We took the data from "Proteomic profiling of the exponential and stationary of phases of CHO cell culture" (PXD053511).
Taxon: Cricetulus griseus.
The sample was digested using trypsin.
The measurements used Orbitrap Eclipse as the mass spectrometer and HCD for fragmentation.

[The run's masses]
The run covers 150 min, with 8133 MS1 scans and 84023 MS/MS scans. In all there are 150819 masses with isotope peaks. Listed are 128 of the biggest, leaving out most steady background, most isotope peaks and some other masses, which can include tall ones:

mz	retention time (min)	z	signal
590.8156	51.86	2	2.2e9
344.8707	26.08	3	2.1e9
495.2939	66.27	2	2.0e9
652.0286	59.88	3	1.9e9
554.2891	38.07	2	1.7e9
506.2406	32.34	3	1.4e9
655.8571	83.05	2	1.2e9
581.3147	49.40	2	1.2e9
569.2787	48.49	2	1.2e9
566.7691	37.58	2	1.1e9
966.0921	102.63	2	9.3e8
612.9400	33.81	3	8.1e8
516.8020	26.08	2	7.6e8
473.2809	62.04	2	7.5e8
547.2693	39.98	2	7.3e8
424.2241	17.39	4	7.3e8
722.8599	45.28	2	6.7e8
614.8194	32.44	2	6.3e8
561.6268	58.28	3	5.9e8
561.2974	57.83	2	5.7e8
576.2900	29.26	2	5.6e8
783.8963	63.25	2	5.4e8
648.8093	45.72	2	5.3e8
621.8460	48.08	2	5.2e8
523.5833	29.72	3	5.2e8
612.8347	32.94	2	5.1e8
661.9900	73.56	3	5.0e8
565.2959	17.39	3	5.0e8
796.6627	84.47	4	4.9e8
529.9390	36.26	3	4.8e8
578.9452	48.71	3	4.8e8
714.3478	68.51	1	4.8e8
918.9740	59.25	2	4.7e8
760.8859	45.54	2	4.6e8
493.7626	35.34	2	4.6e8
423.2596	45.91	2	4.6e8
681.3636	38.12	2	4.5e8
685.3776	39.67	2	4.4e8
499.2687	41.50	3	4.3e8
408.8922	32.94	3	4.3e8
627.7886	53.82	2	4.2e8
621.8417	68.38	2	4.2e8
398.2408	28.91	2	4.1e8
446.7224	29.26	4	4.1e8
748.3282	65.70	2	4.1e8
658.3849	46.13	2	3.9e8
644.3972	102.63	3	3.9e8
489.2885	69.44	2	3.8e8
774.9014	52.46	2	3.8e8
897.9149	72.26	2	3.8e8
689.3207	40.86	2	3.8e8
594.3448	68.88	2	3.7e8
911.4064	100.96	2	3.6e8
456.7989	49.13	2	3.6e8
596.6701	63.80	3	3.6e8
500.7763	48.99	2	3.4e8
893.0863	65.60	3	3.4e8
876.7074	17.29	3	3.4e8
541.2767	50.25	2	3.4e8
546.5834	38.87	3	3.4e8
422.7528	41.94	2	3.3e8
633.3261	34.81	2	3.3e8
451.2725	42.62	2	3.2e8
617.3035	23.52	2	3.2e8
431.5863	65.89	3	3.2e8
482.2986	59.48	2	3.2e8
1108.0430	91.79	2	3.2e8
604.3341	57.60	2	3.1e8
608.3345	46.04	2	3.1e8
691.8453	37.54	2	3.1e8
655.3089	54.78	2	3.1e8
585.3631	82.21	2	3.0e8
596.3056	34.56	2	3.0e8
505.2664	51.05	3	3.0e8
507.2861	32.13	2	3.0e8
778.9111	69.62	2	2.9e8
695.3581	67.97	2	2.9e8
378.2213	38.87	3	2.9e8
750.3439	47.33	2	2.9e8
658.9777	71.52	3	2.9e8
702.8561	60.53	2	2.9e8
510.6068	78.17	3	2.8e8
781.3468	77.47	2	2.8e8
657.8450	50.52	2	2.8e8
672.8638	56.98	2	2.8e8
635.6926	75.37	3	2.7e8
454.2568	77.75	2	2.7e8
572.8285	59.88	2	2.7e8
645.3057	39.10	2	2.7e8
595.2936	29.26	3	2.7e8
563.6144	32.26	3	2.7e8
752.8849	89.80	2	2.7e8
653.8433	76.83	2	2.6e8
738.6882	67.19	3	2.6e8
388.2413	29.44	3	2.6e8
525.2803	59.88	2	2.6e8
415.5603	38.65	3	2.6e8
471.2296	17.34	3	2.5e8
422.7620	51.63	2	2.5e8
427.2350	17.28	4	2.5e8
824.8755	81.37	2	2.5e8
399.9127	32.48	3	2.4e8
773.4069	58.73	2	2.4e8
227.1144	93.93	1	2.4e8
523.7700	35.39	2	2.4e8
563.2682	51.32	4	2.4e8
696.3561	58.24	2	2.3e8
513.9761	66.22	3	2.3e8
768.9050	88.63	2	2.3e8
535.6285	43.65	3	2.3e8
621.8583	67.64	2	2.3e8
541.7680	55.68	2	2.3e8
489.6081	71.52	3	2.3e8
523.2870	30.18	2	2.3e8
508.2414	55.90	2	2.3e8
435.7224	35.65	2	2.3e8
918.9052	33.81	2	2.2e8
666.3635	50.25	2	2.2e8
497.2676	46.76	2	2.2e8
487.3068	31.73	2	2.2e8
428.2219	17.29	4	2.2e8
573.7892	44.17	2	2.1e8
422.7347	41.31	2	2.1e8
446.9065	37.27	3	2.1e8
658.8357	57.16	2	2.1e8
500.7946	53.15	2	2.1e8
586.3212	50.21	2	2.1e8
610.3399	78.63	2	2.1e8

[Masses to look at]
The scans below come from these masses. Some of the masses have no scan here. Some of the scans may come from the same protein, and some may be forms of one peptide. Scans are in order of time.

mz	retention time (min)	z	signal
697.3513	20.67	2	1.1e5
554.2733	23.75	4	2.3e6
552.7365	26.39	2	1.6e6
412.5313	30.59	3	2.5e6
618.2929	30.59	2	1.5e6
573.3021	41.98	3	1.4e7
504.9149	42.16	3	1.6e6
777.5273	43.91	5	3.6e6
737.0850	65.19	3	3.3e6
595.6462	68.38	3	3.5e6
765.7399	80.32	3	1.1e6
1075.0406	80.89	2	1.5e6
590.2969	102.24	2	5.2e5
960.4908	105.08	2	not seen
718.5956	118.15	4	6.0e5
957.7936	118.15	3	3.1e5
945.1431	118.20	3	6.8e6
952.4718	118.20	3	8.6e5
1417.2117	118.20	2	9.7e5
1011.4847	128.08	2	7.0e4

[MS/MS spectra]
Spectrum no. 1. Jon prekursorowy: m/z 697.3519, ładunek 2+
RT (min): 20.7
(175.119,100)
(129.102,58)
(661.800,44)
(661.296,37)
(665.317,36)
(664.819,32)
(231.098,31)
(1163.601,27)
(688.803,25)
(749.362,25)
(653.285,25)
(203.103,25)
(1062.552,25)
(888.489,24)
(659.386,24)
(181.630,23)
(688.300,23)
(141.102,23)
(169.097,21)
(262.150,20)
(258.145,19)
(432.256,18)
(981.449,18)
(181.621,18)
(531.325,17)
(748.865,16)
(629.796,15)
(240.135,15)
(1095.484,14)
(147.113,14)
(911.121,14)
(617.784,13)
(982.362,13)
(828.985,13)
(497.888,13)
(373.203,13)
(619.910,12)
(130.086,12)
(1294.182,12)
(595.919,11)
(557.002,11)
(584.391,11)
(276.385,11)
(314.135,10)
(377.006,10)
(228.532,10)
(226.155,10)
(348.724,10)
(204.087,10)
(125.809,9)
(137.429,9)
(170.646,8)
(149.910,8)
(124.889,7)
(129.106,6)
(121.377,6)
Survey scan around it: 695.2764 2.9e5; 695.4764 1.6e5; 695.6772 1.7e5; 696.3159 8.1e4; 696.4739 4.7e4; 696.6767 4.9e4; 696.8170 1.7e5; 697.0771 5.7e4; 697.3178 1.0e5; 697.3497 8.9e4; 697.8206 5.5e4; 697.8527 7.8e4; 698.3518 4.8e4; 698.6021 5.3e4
Fragment assignments:
m/z 175.119: y1
m/z 262.150: y2
m/z 432.256: y4
m/z 531.325: y5
m/z 659.386: y6
m/z 888.489: y8
m/z 1062.552: y10
m/z 1163.601: y11
m/z 231.098: b2
m/z 314.135: b3-H2O
m/z 203.103: a2
m/z 240.135: int(AVS-H2O)
m/z 258.145: int(AVS)
Possible peptides: {"TETSSTQQVAVSR": "99%"}
Source protein: Bromodomain-containing protein 2 (H671_1g3222, A0A061INS9)

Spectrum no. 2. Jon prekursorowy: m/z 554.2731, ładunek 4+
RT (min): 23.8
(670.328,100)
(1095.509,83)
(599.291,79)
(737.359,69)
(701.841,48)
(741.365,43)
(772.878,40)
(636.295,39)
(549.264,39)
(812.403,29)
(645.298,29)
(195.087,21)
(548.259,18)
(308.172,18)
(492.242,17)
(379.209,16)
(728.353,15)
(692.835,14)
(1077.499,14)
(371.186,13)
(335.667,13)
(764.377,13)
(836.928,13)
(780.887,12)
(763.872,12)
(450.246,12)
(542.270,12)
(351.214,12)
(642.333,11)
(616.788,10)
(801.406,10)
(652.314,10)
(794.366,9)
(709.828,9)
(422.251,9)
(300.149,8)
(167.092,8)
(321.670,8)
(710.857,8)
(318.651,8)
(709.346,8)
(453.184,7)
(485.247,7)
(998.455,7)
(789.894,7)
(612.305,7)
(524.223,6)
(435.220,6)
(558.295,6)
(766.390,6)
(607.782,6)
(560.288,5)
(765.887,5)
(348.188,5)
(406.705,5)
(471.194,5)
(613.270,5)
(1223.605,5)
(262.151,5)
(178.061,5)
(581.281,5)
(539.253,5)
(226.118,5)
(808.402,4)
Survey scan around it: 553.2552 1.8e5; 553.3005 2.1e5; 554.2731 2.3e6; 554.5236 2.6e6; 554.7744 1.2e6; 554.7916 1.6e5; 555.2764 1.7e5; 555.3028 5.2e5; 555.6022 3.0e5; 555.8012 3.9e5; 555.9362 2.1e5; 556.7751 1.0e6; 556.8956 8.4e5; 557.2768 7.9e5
Fragment assignments:
m/z 348.188: y3
m/z 435.220: y4
m/z 492.242: y5
m/z 549.264: y6
m/z 636.295: y7
m/z 318.651: y7++
m/z 794.366: y9
m/z 998.455: y11
m/z 1095.509: y12
m/z 548.259: y12++
m/z 616.788: y13++
m/z 645.298: y14++
m/z 701.841: y15++
m/z 737.359: y16++
m/z 772.878: y17++
m/z 808.402: y18++
m/z 485.247: b7
m/z 542.270: b8
m/z 599.291: b9
m/z 300.149: b9++
m/z 670.328: b10
m/z 335.667: b10++
m/z 741.365: b11
m/z 371.186: b11++
m/z 812.403: b12
m/z 406.705: b12++
m/z 560.288: b15++
m/z 710.857: b18++
m/z 789.894: b20++
m/z 1077.499: y12-H2O
m/z 539.253: y12-H2O++
m/z 607.782: y13-H2O++
m/z 692.835: y15-H2O++
m/z 728.353: y16-H2O++
m/z 763.872: y17-H2O++
m/z 581.281: b9-H2O
m/z 652.314: b10-H2O
m/z 780.887: b20-H2O++
m/z 642.333: a10
m/z 167.092: int(GH-CO)
m/z 195.087: int(GH)
m/z 308.172: int(LGH)
m/z 379.209: int(ALGH)
m/z 764.377: y17-H2O++ M+1
Possible peptides: {"KAGGGGGGGAAALGHPGFGTSGGSSNK": "99%"}
Source protein: Bromodomain-containing protein 2 (H671_1g3222, A0A061INS9)

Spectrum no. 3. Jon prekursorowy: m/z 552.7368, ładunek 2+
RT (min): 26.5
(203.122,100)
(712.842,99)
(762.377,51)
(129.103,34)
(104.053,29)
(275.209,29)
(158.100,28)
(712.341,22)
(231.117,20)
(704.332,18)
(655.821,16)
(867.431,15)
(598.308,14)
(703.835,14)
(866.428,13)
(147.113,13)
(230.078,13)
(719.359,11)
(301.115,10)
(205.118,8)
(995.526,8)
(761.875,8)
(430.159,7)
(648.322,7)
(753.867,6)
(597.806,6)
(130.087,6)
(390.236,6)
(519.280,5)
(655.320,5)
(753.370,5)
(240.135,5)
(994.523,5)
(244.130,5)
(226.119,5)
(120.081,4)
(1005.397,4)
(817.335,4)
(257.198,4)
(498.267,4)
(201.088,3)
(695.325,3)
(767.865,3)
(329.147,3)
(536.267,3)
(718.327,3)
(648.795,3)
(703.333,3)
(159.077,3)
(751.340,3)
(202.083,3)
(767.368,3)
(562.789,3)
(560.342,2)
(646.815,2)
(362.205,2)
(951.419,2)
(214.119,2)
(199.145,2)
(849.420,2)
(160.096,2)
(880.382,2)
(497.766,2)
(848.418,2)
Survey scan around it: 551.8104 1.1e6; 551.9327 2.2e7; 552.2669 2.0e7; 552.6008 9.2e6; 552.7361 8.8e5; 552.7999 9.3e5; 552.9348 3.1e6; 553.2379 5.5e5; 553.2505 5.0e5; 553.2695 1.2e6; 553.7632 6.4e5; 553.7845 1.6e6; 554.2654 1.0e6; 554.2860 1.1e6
Fragment assignments:
m/z 817.335: y7
m/z 1005.397: y9
m/z 129.103: a2
m/z 104.053: imm M
Possible peptides: {"VGMDEDEGPR": "60%"}
Source protein: Bromodomain-containing protein 2 (H671_1g3222, A0A061INS9), if the peptide is right
Probable second peptide in the scan: GPAEESSSWR, 2+, precursor 553.25. Ions: b3 226.119, y6 751.340, y7 880.382, y8 951.419

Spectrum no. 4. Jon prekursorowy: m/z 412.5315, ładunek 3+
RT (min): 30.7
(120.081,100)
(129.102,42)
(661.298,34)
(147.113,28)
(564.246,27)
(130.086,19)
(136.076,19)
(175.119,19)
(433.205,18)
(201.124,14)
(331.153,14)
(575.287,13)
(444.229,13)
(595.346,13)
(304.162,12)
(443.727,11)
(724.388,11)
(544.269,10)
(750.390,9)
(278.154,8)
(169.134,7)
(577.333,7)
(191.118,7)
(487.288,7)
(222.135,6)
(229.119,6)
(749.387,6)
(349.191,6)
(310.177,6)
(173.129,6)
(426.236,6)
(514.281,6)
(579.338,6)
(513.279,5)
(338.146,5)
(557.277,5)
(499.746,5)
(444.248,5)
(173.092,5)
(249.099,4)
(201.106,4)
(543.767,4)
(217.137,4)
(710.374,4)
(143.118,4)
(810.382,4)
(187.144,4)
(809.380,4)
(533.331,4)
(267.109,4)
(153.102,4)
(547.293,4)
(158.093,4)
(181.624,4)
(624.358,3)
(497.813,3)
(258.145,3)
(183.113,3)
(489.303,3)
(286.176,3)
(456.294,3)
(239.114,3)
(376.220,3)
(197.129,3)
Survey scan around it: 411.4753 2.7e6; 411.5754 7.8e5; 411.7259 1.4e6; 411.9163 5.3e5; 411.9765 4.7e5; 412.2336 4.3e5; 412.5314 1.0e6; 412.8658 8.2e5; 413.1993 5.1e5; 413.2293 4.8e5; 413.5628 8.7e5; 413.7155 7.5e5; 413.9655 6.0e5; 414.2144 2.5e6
Fragment assignments:
m/z 175.119: y1
m/z 304.162: y2
m/z 433.205: y3
m/z 564.246: y4
m/z 661.298: y5
m/z 331.153: y5++
m/z 444.248: b4
m/z 575.287: b5
m/z 158.093: y1-NH3
m/z 426.236: b4-H2O
m/z 557.277: b5-H2O
m/z 547.293: a5
Possible peptides: {"KLDSMPMEER": "99%"}
Source protein: Protein SDA1 (Sdad1, G3ID18)

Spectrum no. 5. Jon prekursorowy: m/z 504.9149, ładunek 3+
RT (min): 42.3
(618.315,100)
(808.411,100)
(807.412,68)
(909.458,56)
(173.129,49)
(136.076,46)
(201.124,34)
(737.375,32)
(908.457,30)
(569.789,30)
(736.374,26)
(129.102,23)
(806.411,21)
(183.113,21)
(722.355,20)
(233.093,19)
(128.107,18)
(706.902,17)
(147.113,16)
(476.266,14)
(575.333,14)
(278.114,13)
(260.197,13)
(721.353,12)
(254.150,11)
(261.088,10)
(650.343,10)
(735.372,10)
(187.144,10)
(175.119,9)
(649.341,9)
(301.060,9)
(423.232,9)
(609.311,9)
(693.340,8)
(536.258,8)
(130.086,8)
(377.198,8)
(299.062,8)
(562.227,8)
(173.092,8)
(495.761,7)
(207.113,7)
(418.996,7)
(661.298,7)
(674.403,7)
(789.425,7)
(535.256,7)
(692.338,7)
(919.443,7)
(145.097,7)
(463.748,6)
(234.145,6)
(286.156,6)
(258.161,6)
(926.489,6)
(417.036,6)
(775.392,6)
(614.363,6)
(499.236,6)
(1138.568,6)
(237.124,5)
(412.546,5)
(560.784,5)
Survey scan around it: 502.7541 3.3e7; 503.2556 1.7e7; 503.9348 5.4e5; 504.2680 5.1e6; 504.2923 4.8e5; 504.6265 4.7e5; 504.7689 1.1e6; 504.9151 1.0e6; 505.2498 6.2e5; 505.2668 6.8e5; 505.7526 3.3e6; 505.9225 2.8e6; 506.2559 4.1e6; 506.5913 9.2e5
Fragment assignments:
m/z 175.119: y1
m/z 377.198: y3
m/z 476.266: y4
m/z 575.333: y5
m/z 674.403: y6
m/z 789.425: y7
m/z 926.489: y8
m/z 463.748: y8++
m/z 1138.568: y10
m/z 569.789: y10++
m/z 618.315: y11++
m/z 412.546: y11+++
m/z 278.114: b2
m/z 909.458: y8-NH3
m/z 560.784: y10-H2O++
m/z 609.311: y11-H2O++
m/z 261.088: b2-NH3
m/z 661.298: b12-NH3++
m/z 499.236: precursor-NH3+++
m/z 562.227: int(PPDHD)
m/z 136.076: imm Y
Possible peptides: {"YNPPDHDVVVMAR": "99%"}
Source protein: Bromodomain-containing protein 2 (H671_1g3222, A0A061INS9)

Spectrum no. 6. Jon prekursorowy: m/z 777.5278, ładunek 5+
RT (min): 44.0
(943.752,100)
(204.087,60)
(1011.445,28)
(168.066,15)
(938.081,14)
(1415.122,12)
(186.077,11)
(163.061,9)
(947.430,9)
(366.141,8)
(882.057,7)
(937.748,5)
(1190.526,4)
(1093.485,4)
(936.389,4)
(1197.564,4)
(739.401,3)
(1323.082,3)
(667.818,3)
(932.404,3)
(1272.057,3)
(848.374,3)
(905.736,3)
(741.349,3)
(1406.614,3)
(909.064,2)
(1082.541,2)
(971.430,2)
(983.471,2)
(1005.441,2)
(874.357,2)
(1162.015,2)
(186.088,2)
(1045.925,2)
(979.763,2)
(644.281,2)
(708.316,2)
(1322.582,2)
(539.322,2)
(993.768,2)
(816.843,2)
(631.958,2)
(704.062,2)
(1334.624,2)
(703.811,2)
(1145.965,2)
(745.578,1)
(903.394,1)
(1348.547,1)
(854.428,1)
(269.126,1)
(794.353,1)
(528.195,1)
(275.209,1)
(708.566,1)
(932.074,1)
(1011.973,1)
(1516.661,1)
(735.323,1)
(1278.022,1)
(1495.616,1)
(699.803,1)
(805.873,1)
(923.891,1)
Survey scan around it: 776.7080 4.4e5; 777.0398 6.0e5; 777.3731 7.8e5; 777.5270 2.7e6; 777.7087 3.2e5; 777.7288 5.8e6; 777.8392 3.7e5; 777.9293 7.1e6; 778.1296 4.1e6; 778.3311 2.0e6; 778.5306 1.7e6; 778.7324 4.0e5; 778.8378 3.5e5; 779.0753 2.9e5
Fragment assignments: -
Possible peptides: not identified

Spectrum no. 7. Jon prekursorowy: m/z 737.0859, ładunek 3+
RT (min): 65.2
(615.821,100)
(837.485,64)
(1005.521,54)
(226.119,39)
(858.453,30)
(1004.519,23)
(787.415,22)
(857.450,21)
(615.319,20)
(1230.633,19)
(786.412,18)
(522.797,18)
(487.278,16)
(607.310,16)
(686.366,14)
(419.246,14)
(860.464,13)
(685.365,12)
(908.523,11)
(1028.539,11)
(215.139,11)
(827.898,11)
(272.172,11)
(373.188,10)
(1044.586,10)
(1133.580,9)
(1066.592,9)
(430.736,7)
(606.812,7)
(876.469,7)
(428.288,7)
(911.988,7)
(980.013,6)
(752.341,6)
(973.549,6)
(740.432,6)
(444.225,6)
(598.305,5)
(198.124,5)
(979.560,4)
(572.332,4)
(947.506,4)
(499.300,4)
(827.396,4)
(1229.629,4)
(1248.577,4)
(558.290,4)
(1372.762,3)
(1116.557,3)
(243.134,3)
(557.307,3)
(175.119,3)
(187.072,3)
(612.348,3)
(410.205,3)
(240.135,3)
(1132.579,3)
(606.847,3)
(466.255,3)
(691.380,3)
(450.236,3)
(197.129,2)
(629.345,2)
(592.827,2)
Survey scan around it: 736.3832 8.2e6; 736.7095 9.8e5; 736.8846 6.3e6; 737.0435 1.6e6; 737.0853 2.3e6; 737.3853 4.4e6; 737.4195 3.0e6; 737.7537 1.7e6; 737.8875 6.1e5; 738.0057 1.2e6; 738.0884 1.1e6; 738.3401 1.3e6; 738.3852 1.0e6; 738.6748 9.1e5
Fragment assignments:
m/z 428.288: y4
m/z 740.432: y7
m/z 837.485: y8
m/z 419.246: y8++
m/z 908.523: y9
m/z 979.560: y10
m/z 1066.592: y11
m/z 860.464: b9
m/z 430.736: b9++
m/z 973.549: b10
m/z 487.278: b10++
m/z 1044.586: b11
m/z 522.797: b11++
m/z 572.332: b12++
m/z 1372.762: b15
m/z 606.847: b13-H2O++
m/z 226.119: int(AGP)
m/z 240.135: int(AAP)
m/z 410.205: int(PPSQ)
Possible peptides: {"SLHSAGPPLLAVSAAPPSQPLAK": "90%"}
Source protein: Bromodomain-containing protein 2 (H671_1g3222, A0A061INS9)
Probable second peptide in the scan: ELPQFATGENLPR, 2+, precursor 736.38. Ions: y1 175.119, b2 243.134, y2 272.172, y4 499.300, b5 615.319, y6 685.365, y7 786.412, y8 857.450, y9 1004.519, y10 1132.579, y11 1229.629

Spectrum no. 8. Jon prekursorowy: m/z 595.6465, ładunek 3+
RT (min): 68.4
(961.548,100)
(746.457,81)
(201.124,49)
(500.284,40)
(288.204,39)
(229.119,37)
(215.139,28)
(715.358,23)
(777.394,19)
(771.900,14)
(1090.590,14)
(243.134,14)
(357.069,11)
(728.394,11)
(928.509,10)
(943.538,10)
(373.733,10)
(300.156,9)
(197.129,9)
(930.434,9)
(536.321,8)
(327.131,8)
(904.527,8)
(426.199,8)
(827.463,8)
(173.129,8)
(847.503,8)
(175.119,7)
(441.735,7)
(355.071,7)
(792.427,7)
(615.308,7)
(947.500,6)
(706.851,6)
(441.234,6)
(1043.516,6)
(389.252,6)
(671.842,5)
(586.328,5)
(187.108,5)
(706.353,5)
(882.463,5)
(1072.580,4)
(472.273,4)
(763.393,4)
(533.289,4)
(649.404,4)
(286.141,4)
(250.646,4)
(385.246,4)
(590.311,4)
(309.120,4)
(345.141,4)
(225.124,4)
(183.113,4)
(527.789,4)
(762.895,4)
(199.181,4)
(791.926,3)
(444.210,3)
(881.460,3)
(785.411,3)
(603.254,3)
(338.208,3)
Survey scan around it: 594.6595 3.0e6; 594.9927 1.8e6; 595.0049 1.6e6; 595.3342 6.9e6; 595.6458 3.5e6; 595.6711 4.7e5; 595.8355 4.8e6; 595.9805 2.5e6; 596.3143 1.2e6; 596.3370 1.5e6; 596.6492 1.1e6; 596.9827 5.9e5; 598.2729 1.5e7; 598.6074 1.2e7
Fragment assignments:
m/z 175.119: y1
m/z 288.204: y2
m/z 500.284: y4
m/z 250.646: y4++
m/z 615.308: y5
m/z 728.394: y6
m/z 827.463: y7
m/z 928.509: y8
m/z 533.289: y9++
m/z 590.311: y10++
m/z 671.842: y11++
m/z 715.358: y12++
m/z 771.900: y13++
m/z 243.134: b2
m/z 706.353: y12-H2O++
m/z 706.851: y12-NH3++
m/z 762.895: y13-H2O++
m/z 763.393: y13-NH3++
m/z 225.124: b2-H2O
m/z 338.208: b3-H2O
m/z 215.139: a2
Possible peptides: {"ELLSYNHTVLDPDLR": "99%"}
Source protein: Protein SDA1 (Sdad1, G3ID18)
Probable second peptide in the scan: VEGGTPLFTLR, 2+, precursor 595.33. Ions: b2 229.119, b3 286.141, y3 389.252, b5 444.210, y4 536.321, y5 649.404, y6 746.457, y7 847.503, y8 904.527, y9 961.548, y10 1090.590

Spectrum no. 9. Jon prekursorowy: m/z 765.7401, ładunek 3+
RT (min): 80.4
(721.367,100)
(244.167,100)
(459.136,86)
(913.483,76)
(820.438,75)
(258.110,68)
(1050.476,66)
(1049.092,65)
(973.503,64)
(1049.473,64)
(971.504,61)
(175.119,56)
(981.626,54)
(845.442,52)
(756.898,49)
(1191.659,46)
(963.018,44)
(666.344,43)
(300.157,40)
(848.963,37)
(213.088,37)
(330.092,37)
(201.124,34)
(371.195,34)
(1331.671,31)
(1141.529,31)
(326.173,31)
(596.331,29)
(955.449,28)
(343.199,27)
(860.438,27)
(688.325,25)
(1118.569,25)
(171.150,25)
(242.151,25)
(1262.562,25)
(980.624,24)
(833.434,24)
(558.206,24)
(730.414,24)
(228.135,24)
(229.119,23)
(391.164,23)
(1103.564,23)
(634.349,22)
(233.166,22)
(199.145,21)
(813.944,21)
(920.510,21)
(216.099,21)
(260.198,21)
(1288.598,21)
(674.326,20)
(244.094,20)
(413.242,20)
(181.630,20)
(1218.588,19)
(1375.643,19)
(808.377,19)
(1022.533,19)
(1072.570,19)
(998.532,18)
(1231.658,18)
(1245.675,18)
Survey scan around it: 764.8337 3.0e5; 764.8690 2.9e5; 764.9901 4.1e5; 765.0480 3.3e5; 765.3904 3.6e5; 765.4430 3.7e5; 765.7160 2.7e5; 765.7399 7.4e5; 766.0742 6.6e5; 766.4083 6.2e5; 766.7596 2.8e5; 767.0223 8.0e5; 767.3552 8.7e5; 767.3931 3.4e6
Fragment assignments:
m/z 260.198: y2
m/z 1191.659: y10
m/z 596.331: y10++
m/z 756.898: y13++
m/z 848.963: y15++
m/z 913.483: y16++
m/z 963.018: y17++
m/z 258.110: b3
m/z 371.195: b4
m/z 343.199: a4
m/z 300.157: int(ADL)
m/z 413.242: int(LVEA)
Possible peptides: {"AADLVEALYGTPHNNQDIILK": "90%"}
Source protein: Transcription factor COE2 (Ebf2, A0A8C2LGP9)

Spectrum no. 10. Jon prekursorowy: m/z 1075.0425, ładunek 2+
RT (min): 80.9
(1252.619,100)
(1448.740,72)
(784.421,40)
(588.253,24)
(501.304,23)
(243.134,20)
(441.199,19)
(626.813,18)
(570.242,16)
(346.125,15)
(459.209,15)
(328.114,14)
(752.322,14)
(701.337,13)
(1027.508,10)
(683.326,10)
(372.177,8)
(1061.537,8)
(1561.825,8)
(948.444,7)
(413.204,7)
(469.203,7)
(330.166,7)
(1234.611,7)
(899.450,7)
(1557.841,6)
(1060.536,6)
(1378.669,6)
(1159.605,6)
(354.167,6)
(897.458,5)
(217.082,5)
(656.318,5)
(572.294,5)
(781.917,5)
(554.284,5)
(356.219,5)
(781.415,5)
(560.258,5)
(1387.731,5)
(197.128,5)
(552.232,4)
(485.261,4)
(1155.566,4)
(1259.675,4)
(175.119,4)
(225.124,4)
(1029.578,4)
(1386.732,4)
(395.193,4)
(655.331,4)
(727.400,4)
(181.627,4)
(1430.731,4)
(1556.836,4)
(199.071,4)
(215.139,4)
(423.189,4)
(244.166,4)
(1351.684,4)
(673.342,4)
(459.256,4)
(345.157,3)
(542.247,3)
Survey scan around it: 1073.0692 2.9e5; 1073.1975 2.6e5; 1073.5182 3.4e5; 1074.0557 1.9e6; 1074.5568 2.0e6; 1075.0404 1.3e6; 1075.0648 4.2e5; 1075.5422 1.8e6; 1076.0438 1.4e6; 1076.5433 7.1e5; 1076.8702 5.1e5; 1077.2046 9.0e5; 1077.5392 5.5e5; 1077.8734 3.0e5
Fragment assignments:
m/z 501.304: y5
m/z 727.400: y7
m/z 784.421: y8
m/z 899.450: y9
m/z 1027.508: y11
m/z 1155.566: y13
m/z 1252.619: y14
m/z 626.813: y14++
m/z 1351.684: y15
m/z 1448.740: y16
m/z 1561.825: y17
m/z 781.415: y17++
m/z 217.082: b2
m/z 346.125: b3
m/z 459.209: b4
m/z 588.253: b5
m/z 701.337: b6
m/z 897.458: b8
m/z 1234.611: y14-H2O
m/z 1430.731: y16-H2O
m/z 199.071: b2-H2O
m/z 328.114: b3-H2O
m/z 441.199: b4-H2O
m/z 570.242: b5-H2O
m/z 683.326: b6-H2O
m/z 560.258: a5
m/z 673.342: a6
m/z 197.128: int(PV)
m/z 215.139: int(EL-CO)
m/z 225.124: int(EL-H2O)
m/z 243.134: int(EL)
m/z 330.166: int(SEL)
m/z 354.167: int(ELE-H2O)
m/z 356.219: int(LEL)
m/z 372.177: int(ELE)
m/z 469.203: int(PGAGAD)
m/z 485.261: int(ELEL)
m/z 781.917: y17++ M+1
Possible peptides: {"ESELELPVPGAGADGPEPGLSK": "99%"}
Source protein: RNA binding protein fox-1 homolog 2 (Rbfox2, A0A9J7K3Z0)

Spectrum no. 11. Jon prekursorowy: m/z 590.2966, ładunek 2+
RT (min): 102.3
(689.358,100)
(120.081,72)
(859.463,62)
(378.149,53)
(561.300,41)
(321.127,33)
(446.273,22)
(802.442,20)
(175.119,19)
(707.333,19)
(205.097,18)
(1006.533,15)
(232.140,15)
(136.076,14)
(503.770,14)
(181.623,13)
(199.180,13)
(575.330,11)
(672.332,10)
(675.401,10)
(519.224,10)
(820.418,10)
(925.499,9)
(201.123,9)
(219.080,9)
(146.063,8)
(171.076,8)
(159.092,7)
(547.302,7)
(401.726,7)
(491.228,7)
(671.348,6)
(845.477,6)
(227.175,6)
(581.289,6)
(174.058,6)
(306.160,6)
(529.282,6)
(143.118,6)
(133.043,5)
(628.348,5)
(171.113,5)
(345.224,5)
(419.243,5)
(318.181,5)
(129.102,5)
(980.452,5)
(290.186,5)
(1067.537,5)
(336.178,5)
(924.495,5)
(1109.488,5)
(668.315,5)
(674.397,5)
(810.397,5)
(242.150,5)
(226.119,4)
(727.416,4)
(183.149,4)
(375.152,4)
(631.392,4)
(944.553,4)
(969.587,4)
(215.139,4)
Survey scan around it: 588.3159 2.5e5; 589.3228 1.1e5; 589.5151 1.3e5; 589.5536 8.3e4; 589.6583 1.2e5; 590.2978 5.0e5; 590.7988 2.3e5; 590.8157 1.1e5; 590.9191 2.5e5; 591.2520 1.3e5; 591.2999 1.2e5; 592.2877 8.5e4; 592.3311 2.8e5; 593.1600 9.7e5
Fragment assignments:
m/z 175.119: y1
m/z 232.140: y2
m/z 345.224: y3
m/z 446.273: y4
m/z 561.300: y5
m/z 689.358: y6
m/z 802.442: y7
m/z 401.726: y7++
m/z 859.463: y8
m/z 1006.533: y9
m/z 503.770: y9++
m/z 174.058: b1
m/z 321.127: b2
m/z 378.149: b3
m/z 491.228: b4
m/z 671.348: y6-H2O
m/z 672.332: y6-NH3
m/z 336.178: y6-H2O++
m/z 146.063: a1
m/z 581.289: precursor-H2O++
m/z 143.118: int(GI-CO)
m/z 171.113: int(GI)
m/z 205.097: int(FG)
m/z 215.139: int(TL)
m/z 242.150: int(IQ)
m/z 318.181: int(FGI)
m/z 120.081: imm F
Possible peptides: {"(+42.01)-MFGIQDTLGR": "99%"}
Source protein: Transcription factor COE2 (Ebf2, A0A8C2LGP9)
Probable second peptide in the scan: TPLEPPPIVVVVMGPPK, 3+, precursor 590.68. Ions: y5 529.282, y6 628.348, y7 727.416, b8 845.477

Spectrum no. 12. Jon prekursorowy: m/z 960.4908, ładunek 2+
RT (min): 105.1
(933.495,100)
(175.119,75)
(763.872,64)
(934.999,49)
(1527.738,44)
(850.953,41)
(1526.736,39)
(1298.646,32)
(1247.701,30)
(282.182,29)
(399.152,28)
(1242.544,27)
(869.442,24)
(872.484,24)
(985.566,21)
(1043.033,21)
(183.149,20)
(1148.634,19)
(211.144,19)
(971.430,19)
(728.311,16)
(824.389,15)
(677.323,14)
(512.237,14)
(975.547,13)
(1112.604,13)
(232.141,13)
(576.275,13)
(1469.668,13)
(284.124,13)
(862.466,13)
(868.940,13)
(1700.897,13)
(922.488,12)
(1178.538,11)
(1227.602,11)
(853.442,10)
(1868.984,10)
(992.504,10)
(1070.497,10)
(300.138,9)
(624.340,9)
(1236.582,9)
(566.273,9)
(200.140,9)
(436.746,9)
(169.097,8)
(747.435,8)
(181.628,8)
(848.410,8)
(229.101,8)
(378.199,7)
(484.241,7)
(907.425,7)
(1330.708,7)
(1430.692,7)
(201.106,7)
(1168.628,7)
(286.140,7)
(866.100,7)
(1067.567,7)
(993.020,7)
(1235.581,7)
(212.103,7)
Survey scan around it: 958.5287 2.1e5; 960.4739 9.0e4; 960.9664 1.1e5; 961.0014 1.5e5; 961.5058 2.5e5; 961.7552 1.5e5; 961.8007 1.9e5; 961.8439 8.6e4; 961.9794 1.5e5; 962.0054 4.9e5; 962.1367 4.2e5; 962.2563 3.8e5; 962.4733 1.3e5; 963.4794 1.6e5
Fragment assignments: -
Possible peptides: not identified

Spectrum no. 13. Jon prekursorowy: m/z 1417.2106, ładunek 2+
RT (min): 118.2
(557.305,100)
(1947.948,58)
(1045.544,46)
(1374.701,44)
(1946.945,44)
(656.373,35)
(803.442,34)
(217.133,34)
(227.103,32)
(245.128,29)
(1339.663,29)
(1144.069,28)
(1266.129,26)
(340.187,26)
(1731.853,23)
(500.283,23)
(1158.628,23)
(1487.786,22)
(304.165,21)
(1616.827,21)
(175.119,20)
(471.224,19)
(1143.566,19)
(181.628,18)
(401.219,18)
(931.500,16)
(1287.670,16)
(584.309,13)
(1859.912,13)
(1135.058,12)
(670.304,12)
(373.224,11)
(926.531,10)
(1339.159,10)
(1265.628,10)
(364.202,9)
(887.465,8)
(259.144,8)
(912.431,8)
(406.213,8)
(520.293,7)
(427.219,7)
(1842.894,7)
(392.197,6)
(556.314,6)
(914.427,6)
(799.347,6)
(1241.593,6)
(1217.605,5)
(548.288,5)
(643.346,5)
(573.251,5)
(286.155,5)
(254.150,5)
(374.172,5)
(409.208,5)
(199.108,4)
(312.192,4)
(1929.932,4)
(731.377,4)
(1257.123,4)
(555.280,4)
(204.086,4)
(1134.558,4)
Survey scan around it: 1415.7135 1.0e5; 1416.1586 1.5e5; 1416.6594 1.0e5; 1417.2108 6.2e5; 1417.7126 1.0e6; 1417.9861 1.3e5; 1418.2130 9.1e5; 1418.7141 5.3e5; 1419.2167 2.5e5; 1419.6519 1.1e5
Fragment assignments:
m/z 175.119: y1
m/z 500.283: y4
m/z 557.305: y5
m/z 656.373: y6
m/z 803.442: y7
m/z 931.500: y8
m/z 1045.544: y9
m/z 1158.628: y10
m/z 1287.670: y11
m/z 1374.701: y12
m/z 1487.786: y13
m/z 1616.827: y14
m/z 1731.853: y15
m/z 1859.912: y16
m/z 1946.945: y17
m/z 1143.566: y20++
m/z 1265.628: y22++
m/z 1339.159: y23++
m/z 304.165: b3
m/z 401.219: b4
m/z 548.288: b5
m/z 887.465: b8
m/z 1842.894: y16-NH3
m/z 1929.932: y17-NH3
m/z 1134.558: y20-H2O++
m/z 1135.058: y20-NH3++
m/z 1257.123: y22-NH3++
m/z 286.155: b3-H2O
m/z 373.224: a4
m/z 520.293: a5
m/z 199.108: int(PE-CO)
m/z 217.133: int(FP-CO)
m/z 227.103: int(PE)
m/z 245.128: int(FP)
m/z 254.150: int(VGP)
m/z 340.187: int(PEI)
m/z 374.172: int(FPE)
m/z 392.197: int(FPF)
m/z 427.219: int(PEIS)
m/z 471.224: int(PFPE)
m/z 555.280: int(PEISQ)
m/z 584.309: int(PFPEI)
m/z 670.304: int(PEISQD)
m/z 1144.069: y20++ M+1
m/z 1266.129: y22++ M+1
m/z 1339.663: y23++ M+1
m/z 1947.948: y17 M+1
Possible peptides: {"GVFPFPEISQDELSEINQFVGPVER": "99%"}
Source protein: Complex I assembly factor ACAD9, mitochondrial (Acad9, A0A061IML4)

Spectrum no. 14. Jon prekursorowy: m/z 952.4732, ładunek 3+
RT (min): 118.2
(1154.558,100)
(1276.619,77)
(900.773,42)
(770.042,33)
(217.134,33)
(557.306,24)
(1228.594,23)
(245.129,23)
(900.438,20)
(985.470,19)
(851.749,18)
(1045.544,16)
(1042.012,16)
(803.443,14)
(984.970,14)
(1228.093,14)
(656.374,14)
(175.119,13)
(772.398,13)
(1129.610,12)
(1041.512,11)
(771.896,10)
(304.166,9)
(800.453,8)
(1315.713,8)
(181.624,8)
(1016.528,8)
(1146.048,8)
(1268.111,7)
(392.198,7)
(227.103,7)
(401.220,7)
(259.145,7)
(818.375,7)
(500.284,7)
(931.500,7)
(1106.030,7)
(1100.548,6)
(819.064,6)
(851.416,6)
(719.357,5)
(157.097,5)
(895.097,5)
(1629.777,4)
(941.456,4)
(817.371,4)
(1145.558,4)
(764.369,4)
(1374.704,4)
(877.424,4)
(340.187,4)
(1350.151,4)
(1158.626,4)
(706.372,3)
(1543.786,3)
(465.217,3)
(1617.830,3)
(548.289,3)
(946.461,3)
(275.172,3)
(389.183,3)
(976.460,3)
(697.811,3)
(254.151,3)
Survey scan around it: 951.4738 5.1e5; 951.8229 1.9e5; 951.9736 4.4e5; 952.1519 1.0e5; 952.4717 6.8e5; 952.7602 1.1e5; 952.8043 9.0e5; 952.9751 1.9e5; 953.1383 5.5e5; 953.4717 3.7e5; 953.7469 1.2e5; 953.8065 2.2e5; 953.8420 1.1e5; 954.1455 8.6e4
Against scan 13, the neutral mass is about 21.99 Da heavier. The peaks in common include that scan's y4, y5, y6, y7, y8, y9, y10 and y12. Moved by the same mass, divided by the ion's charge: that scan's y20++ to 1154.558, y22++ to 1276.619, y23++ to 1350.151.
Fragment assignments:
m/z 175.119: y1
m/z 500.284: y4
m/z 557.306: y5
m/z 656.374: y6
m/z 803.443: y7
m/z 931.500: y8
m/z 1045.544: y9
m/z 1158.626: y10
m/z 1374.704: y12
m/z 877.424: y15++
m/z 941.456: y16++
m/z 984.970: y17++
m/z 1041.512: y18++
m/z 1106.030: y19++
m/z 1154.558: y20++
m/z 1228.093: y21++
m/z 1276.619: y22++
m/z 851.416: y22+++
m/z 1350.151: y23++
m/z 900.438: y23+++
m/z 157.097: b2
m/z 304.166: b3
m/z 401.220: b4
m/z 548.289: b5
m/z 976.460: y17-NH3++
m/z 1145.558: y20-H2O++
m/z 1146.048: y20-NH3++
m/z 1268.111: y22-NH3++
m/z 946.461: precursor-H2O+++
m/z 217.134: int(FP-CO)
m/z 227.103: int(PE)
m/z 245.129: int(FP)
m/z 254.151: int(VGP)
m/z 340.187: int(PEI)
m/z 392.198: int(FPF)
m/z 900.773: y23+++ M+1
m/z 985.470: y17++ M+1
m/z 1042.012: y18++ M+1
m/z 1228.594: y21++ M+1
Possible peptides: {"GVFPFPEISQDELSEINQFVGPVER + a sodium ion in place of a proton (+21.982 Da) (site open)": "90%"}
Source protein: Complex I assembly factor ACAD9, mitochondrial (Acad9, A0A061IML4)

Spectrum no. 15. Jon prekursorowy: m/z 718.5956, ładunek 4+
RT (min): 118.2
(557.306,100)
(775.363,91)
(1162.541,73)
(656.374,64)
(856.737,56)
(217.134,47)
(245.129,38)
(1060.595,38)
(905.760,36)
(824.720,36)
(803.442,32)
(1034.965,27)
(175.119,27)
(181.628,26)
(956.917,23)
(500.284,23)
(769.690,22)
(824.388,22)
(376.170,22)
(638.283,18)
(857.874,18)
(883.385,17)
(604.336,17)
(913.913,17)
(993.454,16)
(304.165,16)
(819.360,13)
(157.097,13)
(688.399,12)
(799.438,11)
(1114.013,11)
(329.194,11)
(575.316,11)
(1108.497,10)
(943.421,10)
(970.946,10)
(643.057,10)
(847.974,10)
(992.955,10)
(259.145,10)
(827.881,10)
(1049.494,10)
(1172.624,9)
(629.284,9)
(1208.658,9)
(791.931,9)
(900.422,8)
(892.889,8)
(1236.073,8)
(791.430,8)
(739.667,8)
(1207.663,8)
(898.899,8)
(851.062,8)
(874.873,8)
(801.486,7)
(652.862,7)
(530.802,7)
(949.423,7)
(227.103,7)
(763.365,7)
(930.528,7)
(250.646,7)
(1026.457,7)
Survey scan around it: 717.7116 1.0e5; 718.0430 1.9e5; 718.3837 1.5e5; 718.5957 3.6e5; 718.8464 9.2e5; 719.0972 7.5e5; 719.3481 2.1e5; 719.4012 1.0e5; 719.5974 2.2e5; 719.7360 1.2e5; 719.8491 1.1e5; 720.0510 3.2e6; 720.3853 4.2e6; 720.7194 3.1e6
Against scan 13, this peptide measures about 37.95 Da heavier. The peaks in common include scan 13's b3, y1, y4, y5, y6 and y7. Moved by the same mass, divided by the ion's charge: that scan's y20++ to 1162.541.
Fragment assignments:
m/z 175.119: y1
m/z 500.284: y4
m/z 250.646: y4++
m/z 557.306: y5
m/z 656.374: y6
m/z 803.442: y7
m/z 763.365: y13++
m/z 992.955: y17++
m/z 1049.494: y18++
m/z 1114.013: y19++
m/z 1162.541: y20++
m/z 1236.073: y21++
m/z 157.097: b2
m/z 304.165: b3
m/z 993.454: y17++ M+1
Possible peptides: {"GVFPFPEISQDELSEINQFVGPVER plus a calcium ion in place of two protons (+37.947 Da), site not determined": "90%"}
Source protein: Complex I assembly factor ACAD9, mitochondrial (Acad9, A0A061IML4)

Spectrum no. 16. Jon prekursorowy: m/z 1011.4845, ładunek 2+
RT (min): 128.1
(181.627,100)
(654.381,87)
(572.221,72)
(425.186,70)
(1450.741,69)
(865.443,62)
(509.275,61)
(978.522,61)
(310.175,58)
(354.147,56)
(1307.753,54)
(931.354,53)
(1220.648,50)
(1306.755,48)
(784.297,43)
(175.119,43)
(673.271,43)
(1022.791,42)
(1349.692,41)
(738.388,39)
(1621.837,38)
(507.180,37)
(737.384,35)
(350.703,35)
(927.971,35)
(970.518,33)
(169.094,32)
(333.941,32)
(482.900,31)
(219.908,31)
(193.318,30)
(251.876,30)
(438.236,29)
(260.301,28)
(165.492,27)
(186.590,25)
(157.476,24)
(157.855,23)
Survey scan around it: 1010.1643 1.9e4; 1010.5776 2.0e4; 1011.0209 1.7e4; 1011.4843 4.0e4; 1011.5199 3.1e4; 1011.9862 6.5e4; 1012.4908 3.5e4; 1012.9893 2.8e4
Fragment assignments:
m/z 310.175: y2
m/z 438.236: y3
m/z 509.275: y4
m/z 737.384: y6
m/z 865.443: y7
m/z 978.522: y8
m/z 1220.648: y10
m/z 1349.692: y11
m/z 1450.741: y12
m/z 354.147: b3
m/z 425.186: b4
m/z 572.221: b5
m/z 673.271: b6
m/z 931.354: b8
m/z 784.297: b7-H2O
Possible peptides: {"C(+39.99)PLAM(+15.99)TEELLQDLAQYK": "70%"}
Source protein: Protein SDA1 (Sdad1, G3ID18), if the peptide is right

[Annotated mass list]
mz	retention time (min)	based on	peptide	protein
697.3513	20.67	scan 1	TETSSTQQVAVSR	Bromodomain-containing protein 2 (A0A061INS9)
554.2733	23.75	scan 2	KAGGGGGGGAAALGHPGFGTSGGSSNK	Bromodomain-containing protein 2 (A0A061INS9)
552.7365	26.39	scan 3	VGMDEDEGPR (uncertain)	Bromodomain-containing protein 2 (A0A061INS9), if the peptide is right
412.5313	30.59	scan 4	KLDSMPMEER	Sdad1
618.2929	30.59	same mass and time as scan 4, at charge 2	KLDSMPMEER	Sdad1
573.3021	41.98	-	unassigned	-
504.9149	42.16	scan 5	YNPPDHDVVVMAR	Bromodomain-containing protein 2 (A0A061INS9)
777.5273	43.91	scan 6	unassigned	-
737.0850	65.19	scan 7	SLHSAGPPLLAVSAAPPSQPLAK	Bromodomain-containing protein 2 (A0A061INS9)
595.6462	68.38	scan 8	ELLSYNHTVLDPDLR	Sdad1
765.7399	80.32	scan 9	AADLVEALYGTPHNNQDIILK	Ebf2
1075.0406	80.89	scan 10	ESELELPVPGAGADGPEPGLSK	Rbfox2
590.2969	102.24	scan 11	(+42.01)-MFGIQDTLGR	Ebf2
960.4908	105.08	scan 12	unassigned	-
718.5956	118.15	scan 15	GVFPFPEISQDELSEINQFVGPVER with a calcium ion in place of two protons (+37.947 Da) (unlocalised)	Acad9
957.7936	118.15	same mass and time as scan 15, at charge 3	GVFPFPEISQDELSEINQFVGPVER plus a calcium ion in place of two protons (+37.947 Da), site not determined	Acad9
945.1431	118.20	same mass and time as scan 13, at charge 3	GVFPFPEISQDELSEINQFVGPVER	Acad9
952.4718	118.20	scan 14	GVFPFPEISQDELSEINQFVGPVER + a sodium ion in place of a proton (+21.982 Da) (site open)	Acad9
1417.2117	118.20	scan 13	GVFPFPEISQDELSEINQFVGPVER	Acad9
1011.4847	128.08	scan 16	C(+39.99)PLAM(+15.99)TEELLQDLAQYK (uncertain)	Sdad1, if the peptide is right

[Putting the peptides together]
- Scans 1, 2, 5 and 7: 4 peptides of Bromodomain-containing protein 2 (H671_1g3222, A0A061INS9). These scans cover residues 256-278, 431-443, 589-615 and 762-774 of its 802 residues. Scan 3 may belong here too.
- Scans 4 and 8: 2 peptides of Protein SDA1 (Sdad1, G3ID18). These scans cover residues 83-97 and 529-538 of its 687 residues. Scan 16 may belong here too.
- Scans 9 and 11: 2 peptides of Transcription factor COE2 (Ebf2, A0A8C2LGP9). These scans cover residues 1-10 and 373-393 of its 575 residues.